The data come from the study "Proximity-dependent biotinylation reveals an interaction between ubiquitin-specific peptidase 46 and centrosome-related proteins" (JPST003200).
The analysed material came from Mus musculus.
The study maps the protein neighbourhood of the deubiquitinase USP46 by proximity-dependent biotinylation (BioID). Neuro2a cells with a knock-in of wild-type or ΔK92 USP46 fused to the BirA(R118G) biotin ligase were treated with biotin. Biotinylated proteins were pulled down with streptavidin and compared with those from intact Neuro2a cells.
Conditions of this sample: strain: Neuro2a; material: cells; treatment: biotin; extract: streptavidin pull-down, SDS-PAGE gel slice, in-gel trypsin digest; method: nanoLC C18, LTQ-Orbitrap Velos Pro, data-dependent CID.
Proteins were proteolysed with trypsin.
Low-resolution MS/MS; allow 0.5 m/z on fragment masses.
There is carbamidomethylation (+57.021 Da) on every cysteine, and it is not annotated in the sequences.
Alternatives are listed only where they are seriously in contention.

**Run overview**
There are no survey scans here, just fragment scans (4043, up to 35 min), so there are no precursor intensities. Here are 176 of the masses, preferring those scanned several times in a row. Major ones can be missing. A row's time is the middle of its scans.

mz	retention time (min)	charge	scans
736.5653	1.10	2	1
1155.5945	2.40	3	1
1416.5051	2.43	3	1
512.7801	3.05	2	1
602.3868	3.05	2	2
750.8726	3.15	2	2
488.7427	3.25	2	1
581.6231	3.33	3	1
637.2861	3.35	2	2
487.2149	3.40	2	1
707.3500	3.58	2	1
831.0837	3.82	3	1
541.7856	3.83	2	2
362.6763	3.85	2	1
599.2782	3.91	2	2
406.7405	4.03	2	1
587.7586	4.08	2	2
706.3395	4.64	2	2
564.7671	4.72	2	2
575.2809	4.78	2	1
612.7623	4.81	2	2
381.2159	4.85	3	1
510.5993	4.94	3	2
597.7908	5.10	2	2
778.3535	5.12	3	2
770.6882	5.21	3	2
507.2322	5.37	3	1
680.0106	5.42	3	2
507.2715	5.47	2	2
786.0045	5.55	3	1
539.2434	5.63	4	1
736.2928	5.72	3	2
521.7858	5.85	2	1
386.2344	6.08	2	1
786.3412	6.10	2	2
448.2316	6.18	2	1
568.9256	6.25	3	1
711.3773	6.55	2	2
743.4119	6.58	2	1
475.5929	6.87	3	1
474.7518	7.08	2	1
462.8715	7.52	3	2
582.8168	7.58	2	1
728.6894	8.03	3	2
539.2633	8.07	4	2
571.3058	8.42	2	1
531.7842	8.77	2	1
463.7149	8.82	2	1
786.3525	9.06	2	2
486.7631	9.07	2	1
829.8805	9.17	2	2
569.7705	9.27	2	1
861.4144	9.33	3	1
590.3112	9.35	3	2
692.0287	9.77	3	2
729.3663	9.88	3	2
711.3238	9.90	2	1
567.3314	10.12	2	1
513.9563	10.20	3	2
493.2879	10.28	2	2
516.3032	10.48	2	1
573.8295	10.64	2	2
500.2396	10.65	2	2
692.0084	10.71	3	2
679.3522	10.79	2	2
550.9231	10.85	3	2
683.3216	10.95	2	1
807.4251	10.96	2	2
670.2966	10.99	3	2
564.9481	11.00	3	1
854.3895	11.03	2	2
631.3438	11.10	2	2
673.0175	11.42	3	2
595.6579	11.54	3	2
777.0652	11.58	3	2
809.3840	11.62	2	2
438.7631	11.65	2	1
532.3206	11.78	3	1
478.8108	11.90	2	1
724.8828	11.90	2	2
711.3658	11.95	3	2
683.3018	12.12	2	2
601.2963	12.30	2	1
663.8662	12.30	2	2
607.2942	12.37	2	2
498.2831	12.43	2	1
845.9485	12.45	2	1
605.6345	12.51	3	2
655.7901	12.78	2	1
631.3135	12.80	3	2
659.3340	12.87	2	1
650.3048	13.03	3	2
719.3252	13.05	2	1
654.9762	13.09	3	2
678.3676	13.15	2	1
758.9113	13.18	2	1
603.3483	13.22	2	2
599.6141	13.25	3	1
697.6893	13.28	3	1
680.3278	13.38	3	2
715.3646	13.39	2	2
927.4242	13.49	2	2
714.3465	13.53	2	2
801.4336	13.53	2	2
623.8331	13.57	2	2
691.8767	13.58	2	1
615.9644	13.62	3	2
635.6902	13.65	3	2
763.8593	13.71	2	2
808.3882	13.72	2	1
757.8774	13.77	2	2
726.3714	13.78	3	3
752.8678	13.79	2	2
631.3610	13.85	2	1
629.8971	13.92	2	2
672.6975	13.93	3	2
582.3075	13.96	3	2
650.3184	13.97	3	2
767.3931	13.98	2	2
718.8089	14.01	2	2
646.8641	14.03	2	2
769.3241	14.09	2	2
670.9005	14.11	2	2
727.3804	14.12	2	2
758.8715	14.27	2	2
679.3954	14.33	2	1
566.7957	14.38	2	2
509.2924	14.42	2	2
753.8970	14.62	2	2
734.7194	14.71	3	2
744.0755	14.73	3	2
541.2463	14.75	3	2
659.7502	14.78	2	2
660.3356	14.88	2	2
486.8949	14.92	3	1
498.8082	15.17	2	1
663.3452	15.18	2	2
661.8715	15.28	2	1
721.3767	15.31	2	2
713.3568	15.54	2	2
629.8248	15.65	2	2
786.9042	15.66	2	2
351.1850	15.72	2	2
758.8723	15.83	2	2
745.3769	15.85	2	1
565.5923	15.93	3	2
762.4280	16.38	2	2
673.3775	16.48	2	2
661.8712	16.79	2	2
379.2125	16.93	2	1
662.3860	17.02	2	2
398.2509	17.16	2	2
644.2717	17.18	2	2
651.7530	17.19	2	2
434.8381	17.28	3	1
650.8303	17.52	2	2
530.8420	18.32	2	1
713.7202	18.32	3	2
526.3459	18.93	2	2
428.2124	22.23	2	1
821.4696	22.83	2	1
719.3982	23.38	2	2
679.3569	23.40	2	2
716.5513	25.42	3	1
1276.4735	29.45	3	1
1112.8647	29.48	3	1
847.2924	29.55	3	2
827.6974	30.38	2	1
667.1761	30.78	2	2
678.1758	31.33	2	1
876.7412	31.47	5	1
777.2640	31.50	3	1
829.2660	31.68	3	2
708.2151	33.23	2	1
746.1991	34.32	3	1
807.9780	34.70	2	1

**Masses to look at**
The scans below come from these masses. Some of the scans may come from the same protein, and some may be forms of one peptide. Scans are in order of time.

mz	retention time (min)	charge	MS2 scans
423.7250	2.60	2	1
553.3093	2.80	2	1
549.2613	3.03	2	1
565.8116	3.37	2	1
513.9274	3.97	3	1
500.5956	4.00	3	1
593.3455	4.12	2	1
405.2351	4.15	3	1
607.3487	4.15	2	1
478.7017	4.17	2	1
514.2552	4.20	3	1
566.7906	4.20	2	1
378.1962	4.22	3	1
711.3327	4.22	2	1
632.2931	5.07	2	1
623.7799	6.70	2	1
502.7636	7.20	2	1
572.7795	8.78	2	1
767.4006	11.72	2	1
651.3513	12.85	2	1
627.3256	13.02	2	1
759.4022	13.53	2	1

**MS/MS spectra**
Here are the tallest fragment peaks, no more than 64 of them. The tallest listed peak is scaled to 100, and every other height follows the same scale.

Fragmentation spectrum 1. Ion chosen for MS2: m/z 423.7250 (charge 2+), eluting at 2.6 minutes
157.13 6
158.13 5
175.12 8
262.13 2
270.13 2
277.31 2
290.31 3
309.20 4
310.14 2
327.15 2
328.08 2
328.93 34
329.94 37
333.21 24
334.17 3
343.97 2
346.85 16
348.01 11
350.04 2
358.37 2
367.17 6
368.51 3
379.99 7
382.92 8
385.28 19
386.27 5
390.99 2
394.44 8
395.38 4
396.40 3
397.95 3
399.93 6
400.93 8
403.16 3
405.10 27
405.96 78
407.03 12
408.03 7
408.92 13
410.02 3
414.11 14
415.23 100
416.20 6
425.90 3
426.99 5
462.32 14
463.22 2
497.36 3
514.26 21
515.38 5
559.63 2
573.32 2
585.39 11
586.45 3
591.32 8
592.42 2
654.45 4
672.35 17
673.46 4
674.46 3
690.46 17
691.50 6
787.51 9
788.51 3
Leading candidate: RVEEASR
Est. probability: 0.99
Also possible: none found
Ion assignments: 175.12 = y1; 262.13 = y2; 333.21 = y3; 462.32 = y4; 591.32 = y5; 690.46 = y6; 385.28 = b3; 514.26 = b4; 585.39 = b5; 672.35 = b6; 157.13 = y1-H2O; 573.32 = y5-H2O; 367.17 = b3-H2O; 497.36 = b4-NH3; 654.45 = b6-H2O; 386.27 = b3 M+1; 463.22 = y4 M+1; 515.38 = b4 M+1; 586.45 = b5 M+1; 592.42 = y5 M+1; 673.46 = b6 M+1; 691.50 = y6 M+1

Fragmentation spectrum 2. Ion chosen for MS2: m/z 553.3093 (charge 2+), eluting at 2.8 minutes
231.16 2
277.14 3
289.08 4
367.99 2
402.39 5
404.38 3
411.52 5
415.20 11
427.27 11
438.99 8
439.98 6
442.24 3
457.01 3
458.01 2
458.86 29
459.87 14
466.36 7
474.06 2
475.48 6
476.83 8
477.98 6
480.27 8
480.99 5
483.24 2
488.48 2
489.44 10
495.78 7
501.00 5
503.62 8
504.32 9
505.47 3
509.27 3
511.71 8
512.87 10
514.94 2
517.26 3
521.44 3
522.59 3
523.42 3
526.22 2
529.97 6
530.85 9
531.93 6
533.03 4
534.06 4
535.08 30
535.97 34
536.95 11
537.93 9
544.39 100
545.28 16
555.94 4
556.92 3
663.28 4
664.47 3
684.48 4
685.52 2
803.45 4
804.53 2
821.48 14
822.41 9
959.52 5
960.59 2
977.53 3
Leading candidate: VGKHELTGHK
Est. probability: 0.99
Also possible: none found
Ion assignments: 442.24 = y4; 684.48 = y6; 821.48 = y7; 959.52 = b9; 480.27 = b9++; 803.45 = y7-H2O; 404.38 = b4-H2O; 544.39 = precursor-H2O++; 685.52 = y6 M+1; 960.59 = b9 M+1

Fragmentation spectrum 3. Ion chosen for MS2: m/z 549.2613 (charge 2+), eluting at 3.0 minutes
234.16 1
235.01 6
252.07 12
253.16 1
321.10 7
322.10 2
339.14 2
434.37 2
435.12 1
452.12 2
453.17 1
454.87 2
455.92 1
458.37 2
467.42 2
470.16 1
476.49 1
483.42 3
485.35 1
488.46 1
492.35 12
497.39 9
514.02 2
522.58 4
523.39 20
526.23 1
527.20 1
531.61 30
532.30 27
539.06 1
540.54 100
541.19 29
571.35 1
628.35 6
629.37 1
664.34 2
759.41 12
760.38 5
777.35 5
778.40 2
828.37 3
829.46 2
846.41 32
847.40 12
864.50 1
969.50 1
Leading candidate: NHSMGHISSK
Est. probability: 0.99
Also possible: none found
Ion assignments: 434.37 = y4; 628.35 = y6; 759.41 = y7; 846.41 = y8; 492.35 = y9++; 252.07 = b2; 664.34 = b6; 777.35 = b7; 828.37 = y8-H2O; 483.42 = y9-H2O++; 235.01 = b2-NH3; 540.54 = precursor-H2O++; 541.19 = precursor-NH3++; 629.37 = y6 M+1; 778.40 = b7 M+1

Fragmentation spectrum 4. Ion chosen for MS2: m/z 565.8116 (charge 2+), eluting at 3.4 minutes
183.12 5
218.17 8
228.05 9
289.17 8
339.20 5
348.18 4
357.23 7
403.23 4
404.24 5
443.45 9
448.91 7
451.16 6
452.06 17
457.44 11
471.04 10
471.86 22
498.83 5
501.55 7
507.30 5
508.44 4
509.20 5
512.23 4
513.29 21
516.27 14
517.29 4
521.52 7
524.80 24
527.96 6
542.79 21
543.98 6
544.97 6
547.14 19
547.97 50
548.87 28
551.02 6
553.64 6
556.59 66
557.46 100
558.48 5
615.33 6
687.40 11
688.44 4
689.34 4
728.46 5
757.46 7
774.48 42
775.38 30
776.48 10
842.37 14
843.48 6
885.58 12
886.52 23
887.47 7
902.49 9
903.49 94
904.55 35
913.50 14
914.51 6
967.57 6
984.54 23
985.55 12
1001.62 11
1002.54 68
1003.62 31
Leading candidate: KVQSGN(+0.98)INAAK
Est. probability: 0.60
Also possible: KVQ(+0.98)SGNINAAK, 0.35
Positional isomers that this scan does not fully resolve.
Ion assignments (best match): 218.17 = y2; 289.17 = y3; 403.23 = y4; 516.27 = y5; 775.38 = y8; 903.49 = y9; 1002.54 = y10; 228.05 = b2; 615.33 = b6; 728.46 = b7; 842.37 = b8; 913.50 = b9; 457.44 = b9++; 984.54 = b10; 757.46 = y8-H2O; 886.52 = y9-NH3; 339.20 = b3-NH3; 967.57 = b10-NH3; 443.45 = y9-H2O++ or b4; 556.59 = precursor-H2O++; 517.29 = y5 M+1; 776.48 = y8 M+1; 843.48 = b8 M+1; 887.47 = y9-NH3 M+1; 904.55 = y9 M+1; 914.51 = b9 M+1; 1003.62 = y10 M+1

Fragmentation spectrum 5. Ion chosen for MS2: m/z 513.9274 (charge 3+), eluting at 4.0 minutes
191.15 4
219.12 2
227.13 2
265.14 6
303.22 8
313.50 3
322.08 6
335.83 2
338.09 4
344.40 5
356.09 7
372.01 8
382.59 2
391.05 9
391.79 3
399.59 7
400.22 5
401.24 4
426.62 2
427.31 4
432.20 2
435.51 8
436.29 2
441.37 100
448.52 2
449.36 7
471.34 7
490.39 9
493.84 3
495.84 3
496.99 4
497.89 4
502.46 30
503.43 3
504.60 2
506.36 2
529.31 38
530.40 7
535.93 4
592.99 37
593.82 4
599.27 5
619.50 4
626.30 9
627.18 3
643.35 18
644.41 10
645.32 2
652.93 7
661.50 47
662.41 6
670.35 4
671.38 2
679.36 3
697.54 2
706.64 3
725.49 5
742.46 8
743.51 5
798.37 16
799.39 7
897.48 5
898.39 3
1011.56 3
Leading candidate: AFHNEAQVNPERK
Est. probability: 0.99
Also possible: none found
Ion assignments: 303.22 = y2; 432.20 = y3; 529.31 = y4; 265.14 = y4++; 643.35 = y5; 742.46 = y6; 471.34 = y8++; 535.93 = y9++; 592.99 = y10++; 661.50 = y11++; 441.37 = y11+++; 490.39 = y12+++; 219.12 = b2; 356.09 = b3; 599.27 = b5; 670.35 = b6; 335.83 = b6++; 798.37 = b7; 897.48 = b8; 449.36 = b8++; 1011.56 = b9; 506.36 = b9++; 697.54 = b12++; 626.30 = y5-NH3; 191.15 = a2; 391.05 = b7-H2O++ or b7-NH3++; 530.40 = y4 M+1; 627.18 = y5-NH3 M+1; 671.38 = b6 M+1; 743.51 = y6 M+1; 799.39 = b7 M+1; 898.39 = b8 M+1

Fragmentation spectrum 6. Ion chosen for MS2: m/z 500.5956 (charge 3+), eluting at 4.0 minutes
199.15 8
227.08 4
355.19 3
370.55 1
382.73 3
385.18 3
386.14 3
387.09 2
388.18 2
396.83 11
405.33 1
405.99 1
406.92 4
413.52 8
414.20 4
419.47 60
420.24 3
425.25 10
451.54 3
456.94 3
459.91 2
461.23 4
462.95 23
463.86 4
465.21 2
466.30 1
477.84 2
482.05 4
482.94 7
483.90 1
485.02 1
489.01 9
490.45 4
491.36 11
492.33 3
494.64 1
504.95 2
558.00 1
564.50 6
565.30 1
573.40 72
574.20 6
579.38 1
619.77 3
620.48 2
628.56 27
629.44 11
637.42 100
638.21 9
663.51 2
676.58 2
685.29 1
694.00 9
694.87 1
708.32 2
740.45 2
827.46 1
Leading candidate: LLQHSEYSRPNR
Est. probability: 0.99
Also possible: none found
Ion assignments: 386.14 = y3; 396.83 = y6++; 461.23 = y7++; 504.95 = y8++; 573.40 = y9++; 637.42 = y10++; 425.25 = y10+++; 694.00 = y11++; 462.95 = y11+++; 227.08 = b2; 355.19 = b3; 628.56 = y10-H2O++; 419.47 = y10-H2O+++; 199.15 = a2

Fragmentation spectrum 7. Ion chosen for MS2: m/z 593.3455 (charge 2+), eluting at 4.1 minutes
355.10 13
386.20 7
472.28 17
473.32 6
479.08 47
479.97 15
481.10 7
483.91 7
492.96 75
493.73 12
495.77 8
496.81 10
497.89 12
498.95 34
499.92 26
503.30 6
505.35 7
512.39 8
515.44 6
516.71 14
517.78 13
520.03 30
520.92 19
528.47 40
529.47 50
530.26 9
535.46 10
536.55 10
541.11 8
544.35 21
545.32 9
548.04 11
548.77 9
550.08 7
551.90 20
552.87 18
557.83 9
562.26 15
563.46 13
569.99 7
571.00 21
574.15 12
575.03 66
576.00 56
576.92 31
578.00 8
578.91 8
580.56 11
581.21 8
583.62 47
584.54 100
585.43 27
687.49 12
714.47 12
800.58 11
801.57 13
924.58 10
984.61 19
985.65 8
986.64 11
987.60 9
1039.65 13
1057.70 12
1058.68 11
Leading candidate: KAADLSKPIDK
Est. probability: 0.98
Also possible: none found
Ion assignments: 472.28 = y4; 687.49 = y6; 800.58 = y7; 986.64 = y9; 1057.70 = y10; 529.47 = y10++; 386.20 = b4; 714.47 = b7; 924.58 = b9; 1039.65 = b10; 584.54 = precursor-H2O++; 473.32 = y4 M+1

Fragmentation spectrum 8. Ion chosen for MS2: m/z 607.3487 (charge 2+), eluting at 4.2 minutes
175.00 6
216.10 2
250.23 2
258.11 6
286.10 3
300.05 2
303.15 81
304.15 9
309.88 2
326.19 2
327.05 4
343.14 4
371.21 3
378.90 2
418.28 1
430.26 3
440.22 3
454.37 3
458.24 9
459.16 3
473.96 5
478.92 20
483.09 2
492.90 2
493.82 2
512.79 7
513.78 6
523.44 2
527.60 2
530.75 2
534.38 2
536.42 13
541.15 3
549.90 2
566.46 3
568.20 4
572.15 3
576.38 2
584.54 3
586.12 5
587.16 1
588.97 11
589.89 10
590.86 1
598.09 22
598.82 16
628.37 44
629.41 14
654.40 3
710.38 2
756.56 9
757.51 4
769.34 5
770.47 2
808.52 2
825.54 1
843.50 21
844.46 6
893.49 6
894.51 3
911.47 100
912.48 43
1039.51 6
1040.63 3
Leading candidate: AADLSKPIDKR
Est. probability: 0.99
Also possible: none found
Ion assignments: 175.00 = y1; 303.15 = y2; 418.28 = y3; 628.37 = y5; 756.56 = y6; 378.90 = y6++; 843.50 = y7; 478.92 = y8++; 536.42 = y9++; 258.11 = b3; 371.21 = b4; 458.24 = b5; 911.47 = b9; 1039.51 = b10; 286.10 = y2-NH3; 440.22 = b5-H2O; 893.49 = b9-H2O; 343.14 = a4; 430.26 = a5; 598.09 = precursor-H2O++; 459.16 = b5 M+1; 629.41 = y5 M+1; 757.51 = y6 M+1; 844.46 = y7 M+1; 912.48 = b9 M+1; 1040.63 = b10 M+1

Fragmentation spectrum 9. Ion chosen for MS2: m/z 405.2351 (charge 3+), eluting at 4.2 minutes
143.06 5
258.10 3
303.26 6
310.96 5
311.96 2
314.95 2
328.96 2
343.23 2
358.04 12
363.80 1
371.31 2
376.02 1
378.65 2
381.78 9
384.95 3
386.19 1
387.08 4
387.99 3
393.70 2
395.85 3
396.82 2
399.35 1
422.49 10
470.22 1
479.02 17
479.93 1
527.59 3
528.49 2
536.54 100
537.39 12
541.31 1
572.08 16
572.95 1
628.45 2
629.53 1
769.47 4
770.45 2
The same neutral mass as scan 8, in a different charge state and at about the same time. Shared peaks include that scan's b3, y2, y8++ and y9++.
Leading candidate: AADLSKPIDKR
Est. probability: 0.99
Also possible: none found
Ion assignments: 303.26 = y2; 314.95 = y5++; 422.49 = y7++; 479.02 = y8++; 536.54 = y9++; 358.04 = y9+++; 572.08 = y10++; 381.78 = y10+++; 143.06 = b2; 258.10 = b3

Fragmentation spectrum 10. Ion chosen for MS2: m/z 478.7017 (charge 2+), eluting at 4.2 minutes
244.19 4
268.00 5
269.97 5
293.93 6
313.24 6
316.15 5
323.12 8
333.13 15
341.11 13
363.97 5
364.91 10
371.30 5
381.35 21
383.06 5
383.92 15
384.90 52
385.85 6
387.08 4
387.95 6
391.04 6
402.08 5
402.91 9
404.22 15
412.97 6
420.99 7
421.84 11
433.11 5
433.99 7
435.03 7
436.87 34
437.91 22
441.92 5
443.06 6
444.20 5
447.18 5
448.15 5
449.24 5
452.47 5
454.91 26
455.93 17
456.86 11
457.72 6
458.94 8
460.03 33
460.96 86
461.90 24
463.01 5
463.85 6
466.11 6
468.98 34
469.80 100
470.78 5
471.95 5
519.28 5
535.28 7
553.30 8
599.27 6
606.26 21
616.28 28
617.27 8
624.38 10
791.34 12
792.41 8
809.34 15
Leading candidate: (-17.03)-QTGAPDAGQE
Est. probability: 0.99
Also possible: none found
Ion assignments: 333.13 = y3; 404.22 = y4; 519.28 = y5; 616.28 = y6; 341.11 = b4; 553.30 = b6; 624.38 = b7; 809.34 = b9; 316.15 = y3-NH3; 599.27 = y6-NH3; 323.12 = b4-H2O; 535.28 = b6-H2O; 606.26 = b7-H2O; 791.34 = b9-H2O; 313.24 = a4; 469.80 = precursor-H2O++; 617.27 = y6 M+1

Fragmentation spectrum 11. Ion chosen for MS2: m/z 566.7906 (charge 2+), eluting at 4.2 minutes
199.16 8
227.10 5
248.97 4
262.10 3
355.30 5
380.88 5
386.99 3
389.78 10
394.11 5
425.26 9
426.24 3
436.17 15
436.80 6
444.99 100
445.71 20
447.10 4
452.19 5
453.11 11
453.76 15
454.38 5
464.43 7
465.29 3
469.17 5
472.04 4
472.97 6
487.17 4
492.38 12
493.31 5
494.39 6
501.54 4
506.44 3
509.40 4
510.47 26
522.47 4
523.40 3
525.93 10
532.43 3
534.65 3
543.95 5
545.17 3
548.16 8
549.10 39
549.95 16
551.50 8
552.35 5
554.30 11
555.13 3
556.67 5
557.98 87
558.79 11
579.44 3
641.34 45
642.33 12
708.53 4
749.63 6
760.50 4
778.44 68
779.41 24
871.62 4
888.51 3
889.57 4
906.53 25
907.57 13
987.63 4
Compared with scan 6, this peptide measures about 367.20 Da lighter. Recurring here: scan 6's b3. Shifted by that mass, divided by the ion's charge: that scan's y9++ to 389.78 (y6++ here), y10++ to 453.76 (y7++ here), y11++ to 510.47 (y8++ here).
Leading candidate: LLQHSEYSR
Est. probability: 0.99
Also possible: none found
Ion assignments: 262.10 = y2; 425.26 = y3; 554.30 = y4; 641.34 = y5; 778.44 = y6; 389.78 = y6++; 906.53 = y7; 453.76 = y7++; 510.47 = y8++; 355.30 = b3; 492.38 = b4; 579.44 = b5; 708.53 = b6; 871.62 = b7; 888.51 = y7-H2O; 444.99 = y7-H2O++; 199.16 = a2; 557.98 = precursor-H2O++; 426.24 = y3 M+1; 493.31 = b4 M+1; 555.13 = y4 M+1; 642.33 = y5 M+1; 779.41 = y6 M+1; 907.57 = y7 M+1

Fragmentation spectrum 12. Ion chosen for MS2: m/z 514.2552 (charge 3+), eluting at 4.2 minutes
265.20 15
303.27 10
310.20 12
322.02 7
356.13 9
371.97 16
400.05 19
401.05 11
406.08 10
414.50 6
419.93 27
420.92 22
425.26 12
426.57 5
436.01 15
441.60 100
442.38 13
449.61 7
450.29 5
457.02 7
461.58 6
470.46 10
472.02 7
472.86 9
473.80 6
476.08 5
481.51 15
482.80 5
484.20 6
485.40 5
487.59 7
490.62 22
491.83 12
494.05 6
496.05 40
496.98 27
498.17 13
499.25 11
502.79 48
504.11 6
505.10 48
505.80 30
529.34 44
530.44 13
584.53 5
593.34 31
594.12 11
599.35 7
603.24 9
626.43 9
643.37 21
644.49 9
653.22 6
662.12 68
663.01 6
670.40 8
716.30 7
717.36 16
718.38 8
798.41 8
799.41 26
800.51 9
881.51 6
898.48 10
Compared with scan 5, the neutral mass is about 0.98 Da heavier. Recurring here: scan 5's b5, b6, y2, y4, y4++, y5, y10++ and y11+++.
Leading candidate: AFHNEAQ(+0.98)VNPERK
Est. probability: 0.95
Also possible: none found
Ion assignments: 303.27 = y2; 529.34 = y4; 265.20 = y4++; 643.37 = y5; 371.97 = y6++; 472.02 = y8++; 593.34 = y10++; 662.12 = y11++; 441.60 = y11+++; 356.13 = b3; 599.35 = b5; 670.40 = b6; 799.41 = b7; 898.48 = b8; 626.43 = y5-NH3; 530.44 = y4 M+1; 644.49 = y5 M+1; 800.51 = b7 M+1

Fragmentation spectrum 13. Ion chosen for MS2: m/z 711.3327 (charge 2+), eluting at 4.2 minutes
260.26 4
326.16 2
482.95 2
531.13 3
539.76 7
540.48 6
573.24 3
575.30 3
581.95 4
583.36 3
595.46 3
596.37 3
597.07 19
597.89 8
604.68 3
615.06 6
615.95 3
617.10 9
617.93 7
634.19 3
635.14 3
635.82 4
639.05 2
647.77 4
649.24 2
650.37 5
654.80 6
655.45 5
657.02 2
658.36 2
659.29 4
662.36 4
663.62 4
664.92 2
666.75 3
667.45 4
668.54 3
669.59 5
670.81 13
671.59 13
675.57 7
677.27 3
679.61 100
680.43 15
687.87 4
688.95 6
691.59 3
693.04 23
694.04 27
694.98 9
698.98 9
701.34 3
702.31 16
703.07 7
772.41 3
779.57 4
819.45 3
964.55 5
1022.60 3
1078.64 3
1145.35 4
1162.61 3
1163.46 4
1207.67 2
Leading candidate: (+42.01)-ATEGGGKEM(+15.99)NEIK
Est. probability: 0.90
Also possible: none found
Ion assignments: 260.26 = y2; 650.37 = y5; 964.55 = y8; 1078.64 = y10; 1207.67 = y11; 772.41 = b8; 1162.61 = b11; 326.16 = b3-H2O; 1145.35 = b11-NH3; 702.31 = precursor-H2O++

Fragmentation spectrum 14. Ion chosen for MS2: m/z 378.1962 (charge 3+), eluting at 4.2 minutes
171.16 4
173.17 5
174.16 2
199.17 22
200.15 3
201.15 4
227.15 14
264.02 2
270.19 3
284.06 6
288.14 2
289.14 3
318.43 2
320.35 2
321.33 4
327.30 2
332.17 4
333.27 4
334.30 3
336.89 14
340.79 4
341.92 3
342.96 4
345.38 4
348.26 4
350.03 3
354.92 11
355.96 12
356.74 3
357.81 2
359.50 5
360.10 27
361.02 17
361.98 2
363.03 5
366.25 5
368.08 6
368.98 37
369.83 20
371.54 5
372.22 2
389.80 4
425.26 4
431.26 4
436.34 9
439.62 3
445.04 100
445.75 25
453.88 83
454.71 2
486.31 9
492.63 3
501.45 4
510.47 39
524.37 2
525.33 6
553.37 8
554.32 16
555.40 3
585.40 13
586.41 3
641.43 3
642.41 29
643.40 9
The same neutral mass as scan 11, in a different charge state and at about the same time. The peaks in common include that scan's y3, y4, y7++ and y8++.
Leading candidate: LLQHSEYSR
Est. probability: 0.98
Also possible: none found
Ion assignments: 425.26 = y3; 554.32 = y4; 453.88 = y7++; 510.47 = y8++; 227.15 = b2; 354.92 = b6++; 436.34 = b7++; 199.17 = a2; 555.40 = y4 M+1

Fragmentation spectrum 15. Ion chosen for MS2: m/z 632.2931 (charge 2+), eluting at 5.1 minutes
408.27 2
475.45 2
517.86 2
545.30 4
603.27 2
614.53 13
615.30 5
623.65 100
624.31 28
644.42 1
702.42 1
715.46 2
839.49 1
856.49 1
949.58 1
Leading candidate: QGESFAVHTCK
Est. probability: 0.99
Also possible: none found
Ion assignments: 408.27 = y3; 545.30 = y4; 715.46 = y6; 856.49 = b8; 702.42 = b7-NH3; 839.49 = b8-NH3; 623.65 = precursor-H2O++

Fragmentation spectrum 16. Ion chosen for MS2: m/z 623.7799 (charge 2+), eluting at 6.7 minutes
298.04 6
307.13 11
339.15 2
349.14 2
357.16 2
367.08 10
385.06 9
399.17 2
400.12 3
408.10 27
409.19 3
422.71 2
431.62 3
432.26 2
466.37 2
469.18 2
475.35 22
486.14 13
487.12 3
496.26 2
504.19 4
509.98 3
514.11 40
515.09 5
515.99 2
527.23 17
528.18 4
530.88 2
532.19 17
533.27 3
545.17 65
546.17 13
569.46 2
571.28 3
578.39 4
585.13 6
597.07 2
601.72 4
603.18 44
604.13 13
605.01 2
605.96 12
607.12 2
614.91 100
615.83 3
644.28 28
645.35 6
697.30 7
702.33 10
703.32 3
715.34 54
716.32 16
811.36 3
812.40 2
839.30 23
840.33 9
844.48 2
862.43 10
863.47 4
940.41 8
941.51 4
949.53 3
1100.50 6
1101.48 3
Against scan 15, the neutral mass is about 17.03 Da lighter. Recurring here: that scan's y3, y4 and y6. Moved by the same mass: scan 15's b8 to 839.30.
Leading candidate: (-17.03)-QGESFAVHTCK
Est. probability: 0.99
Also possible: none found
Ion assignments: 307.13 = y2; 408.10 = y3; 545.17 = y4; 644.28 = y5; 715.34 = y6; 862.43 = y7; 949.53 = y8; 475.35 = y8++; 298.04 = b3; 385.06 = b4; 532.19 = b5; 603.18 = b6; 702.33 = b7; 839.30 = b8; 940.41 = b9; 1100.50 = b10; 527.23 = y4-H2O; 697.30 = y6-H2O; 844.48 = y7-H2O; 367.08 = b4-H2O; 514.11 = b5-H2O; 585.13 = b6-H2O; 357.16 = a4; 504.19 = a5; 811.36 = a8; 614.91 = precursor-H2O++; 409.19 = y3 M+1; 533.27 = b5 M+1; 546.17 = y4 M+1; 604.13 = b6 M+1; 645.35 = y5 M+1; 703.32 = b7 M+1; 716.32 = y6 M+1; 840.33 = b8 M+1; 863.47 = y7 M+1; 941.51 = b9 M+1; 1101.48 = b10 M+1

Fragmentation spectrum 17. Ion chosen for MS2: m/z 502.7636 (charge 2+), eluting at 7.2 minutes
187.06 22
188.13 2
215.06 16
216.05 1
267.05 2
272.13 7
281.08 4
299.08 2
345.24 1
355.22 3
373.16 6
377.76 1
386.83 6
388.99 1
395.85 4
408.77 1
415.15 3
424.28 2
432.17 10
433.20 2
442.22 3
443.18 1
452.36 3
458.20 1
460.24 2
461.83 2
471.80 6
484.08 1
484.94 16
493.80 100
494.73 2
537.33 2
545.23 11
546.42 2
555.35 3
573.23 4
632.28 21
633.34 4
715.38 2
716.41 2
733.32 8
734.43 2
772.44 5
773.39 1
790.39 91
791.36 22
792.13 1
Leading candidate: TLGTSLCPR
Est. probability: 0.99
Also possible: none found
Ion assignments: 432.17 = y3; 545.23 = y4; 632.28 = y5; 790.39 = y7; 395.85 = y7++; 452.36 = y8++; 215.06 = b2; 373.16 = b4; 460.24 = b5; 573.23 = b6; 415.15 = y3-NH3; 772.44 = y7-H2O; 355.22 = b4-H2O; 442.22 = b5-H2O; 555.35 = b6-H2O; 187.06 = a2; 733.32 = y6 or b7; 493.80 = precursor-H2O++; 433.20 = y3 M+1; 443.18 = b5-H2O M+1; 546.42 = y4 M+1; 633.34 = y5 M+1; 791.36 = y7 M+1

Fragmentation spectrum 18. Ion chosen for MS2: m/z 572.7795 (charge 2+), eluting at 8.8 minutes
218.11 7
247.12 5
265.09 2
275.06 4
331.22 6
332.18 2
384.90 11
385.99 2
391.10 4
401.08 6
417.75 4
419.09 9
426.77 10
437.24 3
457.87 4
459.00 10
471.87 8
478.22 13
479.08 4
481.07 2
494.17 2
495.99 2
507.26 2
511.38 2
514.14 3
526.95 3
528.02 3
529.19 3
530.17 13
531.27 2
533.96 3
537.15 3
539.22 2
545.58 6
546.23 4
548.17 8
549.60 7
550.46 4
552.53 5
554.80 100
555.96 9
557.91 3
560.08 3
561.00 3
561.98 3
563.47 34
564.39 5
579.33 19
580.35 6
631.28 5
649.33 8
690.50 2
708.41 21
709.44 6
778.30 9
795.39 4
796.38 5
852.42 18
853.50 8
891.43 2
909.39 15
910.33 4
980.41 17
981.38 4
Leading candidate: EEYGTFSLAK
Est. probability: 0.80
Also possible: EYEGTFSLAK, 0.10
Two adjacent residues could be the other way round.
Ion assignments (best match): 218.11 = y2; 331.22 = y3; 548.17 = y5-NH3; 649.33 = y6-NH3; 796.38 = b7-H2O; 909.39 = b8-H2O; 980.41 = b9-H2O; 563.47 = precursor-H2O++; 910.33 = b8-H2O M+1; 981.38 = b9-H2O M+1

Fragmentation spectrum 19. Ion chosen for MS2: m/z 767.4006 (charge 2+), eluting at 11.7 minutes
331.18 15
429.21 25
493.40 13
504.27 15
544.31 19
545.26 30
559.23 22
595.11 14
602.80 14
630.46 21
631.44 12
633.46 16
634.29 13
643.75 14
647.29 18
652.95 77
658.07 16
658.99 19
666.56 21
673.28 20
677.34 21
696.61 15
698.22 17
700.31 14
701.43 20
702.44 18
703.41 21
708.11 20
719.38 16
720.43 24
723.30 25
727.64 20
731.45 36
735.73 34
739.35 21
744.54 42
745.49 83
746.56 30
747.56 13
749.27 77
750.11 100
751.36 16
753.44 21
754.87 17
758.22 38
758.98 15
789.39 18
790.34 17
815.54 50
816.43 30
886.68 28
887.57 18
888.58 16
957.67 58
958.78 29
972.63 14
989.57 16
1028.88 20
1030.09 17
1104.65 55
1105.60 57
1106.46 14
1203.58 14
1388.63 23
Leading candidate: SQ(+0.98)NVM(+15.99)AAASIANIVK
Est. probability: 0.50
Also possible: SQNVM(+15.99)AAASIAN(+0.98)IVK, 0.30; SQN(+0.98)VM(+15.99)AAASIANIVK, 0.15
Positional isomers that this scan does not fully resolve.
Ion assignments (best match): 744.54 = y7; 815.54 = y8; 886.68 = y9; 957.67 = y10; 1104.65 = y11; 331.18 = b3; 719.38 = b7; 559.23 = b5-H2O; 701.43 = b7-H2O; 758.22 = precursor-H2O++; 816.43 = y8 M+1; 887.57 = y9 M+1; 958.78 = y10 M+1

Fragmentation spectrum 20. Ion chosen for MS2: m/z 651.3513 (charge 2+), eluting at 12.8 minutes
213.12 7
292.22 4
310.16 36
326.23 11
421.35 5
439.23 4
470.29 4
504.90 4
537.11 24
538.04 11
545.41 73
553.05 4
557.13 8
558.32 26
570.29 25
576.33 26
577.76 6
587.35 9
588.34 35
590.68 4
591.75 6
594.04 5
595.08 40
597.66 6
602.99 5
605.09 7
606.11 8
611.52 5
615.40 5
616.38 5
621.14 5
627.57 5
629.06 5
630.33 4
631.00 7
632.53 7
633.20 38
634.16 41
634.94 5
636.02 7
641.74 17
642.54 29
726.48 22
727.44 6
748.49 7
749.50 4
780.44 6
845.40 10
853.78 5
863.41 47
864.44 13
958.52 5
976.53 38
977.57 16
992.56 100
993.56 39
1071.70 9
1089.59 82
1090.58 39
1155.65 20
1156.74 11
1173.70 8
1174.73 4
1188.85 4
Leading candidate: IVLLDSSLEYK and a sodium ion in place of a proton (+21.982 Da), position not fixed by the fragments
Est. probability: 0.90
Also possible: none found
Ion assignments: 310.16 = y2; 439.23 = y3; 726.48 = y6; 863.41 = y7; 976.53 = y8; 1089.59 = y9; 545.41 = y9++; 595.08 = y10++; 213.12 = b2; 326.23 = b3; 576.33 = b5; 992.56 = b9; 1155.65 = b10; 292.22 = y2-H2O; 845.40 = y7-H2O; 958.52 = y8-H2O; 421.35 = b4-H2O; 558.32 = b5-H2O; 642.54 = precursor-H2O++; 727.44 = y6 M+1; 864.44 = y7 M+1; 977.57 = y8 M+1; 993.56 = b9 M+1; 1090.58 = y9 M+1; 1156.74 = b10 M+1

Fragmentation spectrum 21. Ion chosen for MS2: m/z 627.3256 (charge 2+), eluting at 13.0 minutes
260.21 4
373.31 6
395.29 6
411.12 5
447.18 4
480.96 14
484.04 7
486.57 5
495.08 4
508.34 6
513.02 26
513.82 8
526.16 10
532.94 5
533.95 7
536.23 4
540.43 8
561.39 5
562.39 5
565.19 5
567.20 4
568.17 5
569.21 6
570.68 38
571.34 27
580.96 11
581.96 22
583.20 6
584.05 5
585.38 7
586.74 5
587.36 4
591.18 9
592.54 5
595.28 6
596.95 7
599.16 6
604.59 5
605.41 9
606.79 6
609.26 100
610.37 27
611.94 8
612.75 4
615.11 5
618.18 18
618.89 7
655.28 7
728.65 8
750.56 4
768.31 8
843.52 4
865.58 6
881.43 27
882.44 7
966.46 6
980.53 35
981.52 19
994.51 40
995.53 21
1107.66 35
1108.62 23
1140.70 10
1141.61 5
Leading candidate: ICDDELILIK and a sodium ion in place of a proton (+21.982 Da), position not fixed by the fragments
Est. probability: 0.90
Also possible: none found
Ion assignments: 260.21 = y2; 373.31 = y3; 486.57 = y4; 728.65 = y6; 865.58 = y7; 980.53 = y8; 1140.70 = y9; 570.68 = y9++; 526.16 = b4; 655.28 = b5; 768.31 = b6; 881.43 = b7; 994.51 = b8; 1107.66 = b9; 508.34 = b4-H2O; 618.18 = precursor-H2O++; 882.44 = b7 M+1; 981.52 = y8 M+1; 995.53 = b8 M+1; 1108.62 = b9 M+1; 1141.61 = y9 M+1

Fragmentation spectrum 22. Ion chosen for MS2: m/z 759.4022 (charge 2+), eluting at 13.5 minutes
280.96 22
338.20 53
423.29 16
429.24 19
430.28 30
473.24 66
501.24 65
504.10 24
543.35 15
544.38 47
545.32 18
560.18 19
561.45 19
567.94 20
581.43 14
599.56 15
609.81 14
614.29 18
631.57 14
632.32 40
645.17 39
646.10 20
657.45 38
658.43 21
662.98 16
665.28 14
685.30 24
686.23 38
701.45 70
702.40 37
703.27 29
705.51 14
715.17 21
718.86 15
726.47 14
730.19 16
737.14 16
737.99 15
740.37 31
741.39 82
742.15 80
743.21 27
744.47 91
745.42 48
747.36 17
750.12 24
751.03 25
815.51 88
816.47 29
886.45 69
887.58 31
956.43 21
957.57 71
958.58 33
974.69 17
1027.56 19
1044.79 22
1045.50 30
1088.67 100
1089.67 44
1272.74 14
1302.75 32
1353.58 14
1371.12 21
Leading candidate: SQN(+0.98)VMAAASIANIVK
Est. probability: 0.65
Also possible: SQ(+0.98)NVMAAASIANIVK, 0.25
Positional isomers that this scan does not fully resolve.
Ion assignments (best match): 473.24 = y4; 544.38 = y5; 657.45 = y6; 744.47 = y7; 815.51 = y8; 886.45 = y9; 957.57 = y10; 1088.67 = y11; 1302.75 = y13; 430.28 = b4; 632.32 = b6; 1045.50 = b11; 1272.74 = b13; 726.47 = y7-H2O; 543.35 = b5-H2O; 614.29 = b6-H2O; 685.30 = b7-H2O; 956.43 = b10-H2O; 1027.56 = b11-H2O; 545.32 = y5 M+1; 658.43 = y6 M+1; 745.42 = y7 M+1; 816.47 = y8 M+1; 887.58 = y9 M+1; 958.58 = y10 M+1; 1089.67 = y11 M+1

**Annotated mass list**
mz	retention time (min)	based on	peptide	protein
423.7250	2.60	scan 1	RVEEASR	Nup62
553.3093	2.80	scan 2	VGKHELTGHK	Prkaa1
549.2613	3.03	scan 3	NHSMGHISSK	Wdr20
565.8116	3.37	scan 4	KVQSGN(+0.98)INAAK (site uncertain)	Cct3
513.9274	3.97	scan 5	AFHNEAQVNPERK	Tcp1
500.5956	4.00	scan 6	LLQHSEYSRPNR	Wdr20
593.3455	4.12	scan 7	KAADLSKPIDK	Wdr20
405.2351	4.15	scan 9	AADLSKPIDKR	Wdr20
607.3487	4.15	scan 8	AADLSKPIDKR	Wdr20
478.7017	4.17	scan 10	(-17.03)-QTGAPDAGQE	Cct3
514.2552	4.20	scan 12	AFHNEAQ(+0.98)VNPERK	Tcp1
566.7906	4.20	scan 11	LLQHSEYSR	Wdr20
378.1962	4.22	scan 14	LLQHSEYSR	Wdr20
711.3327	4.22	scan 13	(+42.01)-ATEGGGKEM(+15.99)NEIK	Wdr20
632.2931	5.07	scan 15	QGESFAVHTCK	Wdr20
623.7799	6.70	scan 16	(-17.03)-QGESFAVHTCK	Wdr20
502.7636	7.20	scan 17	TLGTSLCPR	Wdr20
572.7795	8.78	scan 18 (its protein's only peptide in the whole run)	EEYGTFSLAK (uncertain)	Tmem260, if the peptide is right (rests on one peptide)
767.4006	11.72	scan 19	SQ(+0.98)NVM(+15.99)AAASIANIVK (site uncertain)	Tcp1
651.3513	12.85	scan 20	IVLLDSSLEYK plus a sodium ion in place of a proton (+21.982 Da), site not determined	Cct3
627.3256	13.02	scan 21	ICDDELILIK and a sodium ion in place of a proton (+21.982 Da), position not fixed by the fragments	Tcp1
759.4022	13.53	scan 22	SQN(+0.98)VMAAASIANIVK (site uncertain)	Tcp1

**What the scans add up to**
- Scans 3, 6, 7, 8, 9, 11, 13, 14, 15, 16 and 17: 8 peptides of WD repeat-containing protein 20 (Wdr20, Q3UWE6). These scans cover residues 2-14, 26-37, 83-94, 195-205, 481-490 and 508-516 of its 569 residues.
- Scans 4, 10 and 20: 3 peptides of T-complex protein 1 subunit gamma (Cct3, P80318). These scans cover residues 21-31, 238-248 and 536-545 of its 545 residues.
- Scans 5, 12, 19, 21 and 22: 3 peptides of T-complex protein 1 subunit alpha (Tcp1, P11983). These scans cover residues 19-33, 356-365 and 469-481 of its 556 residues.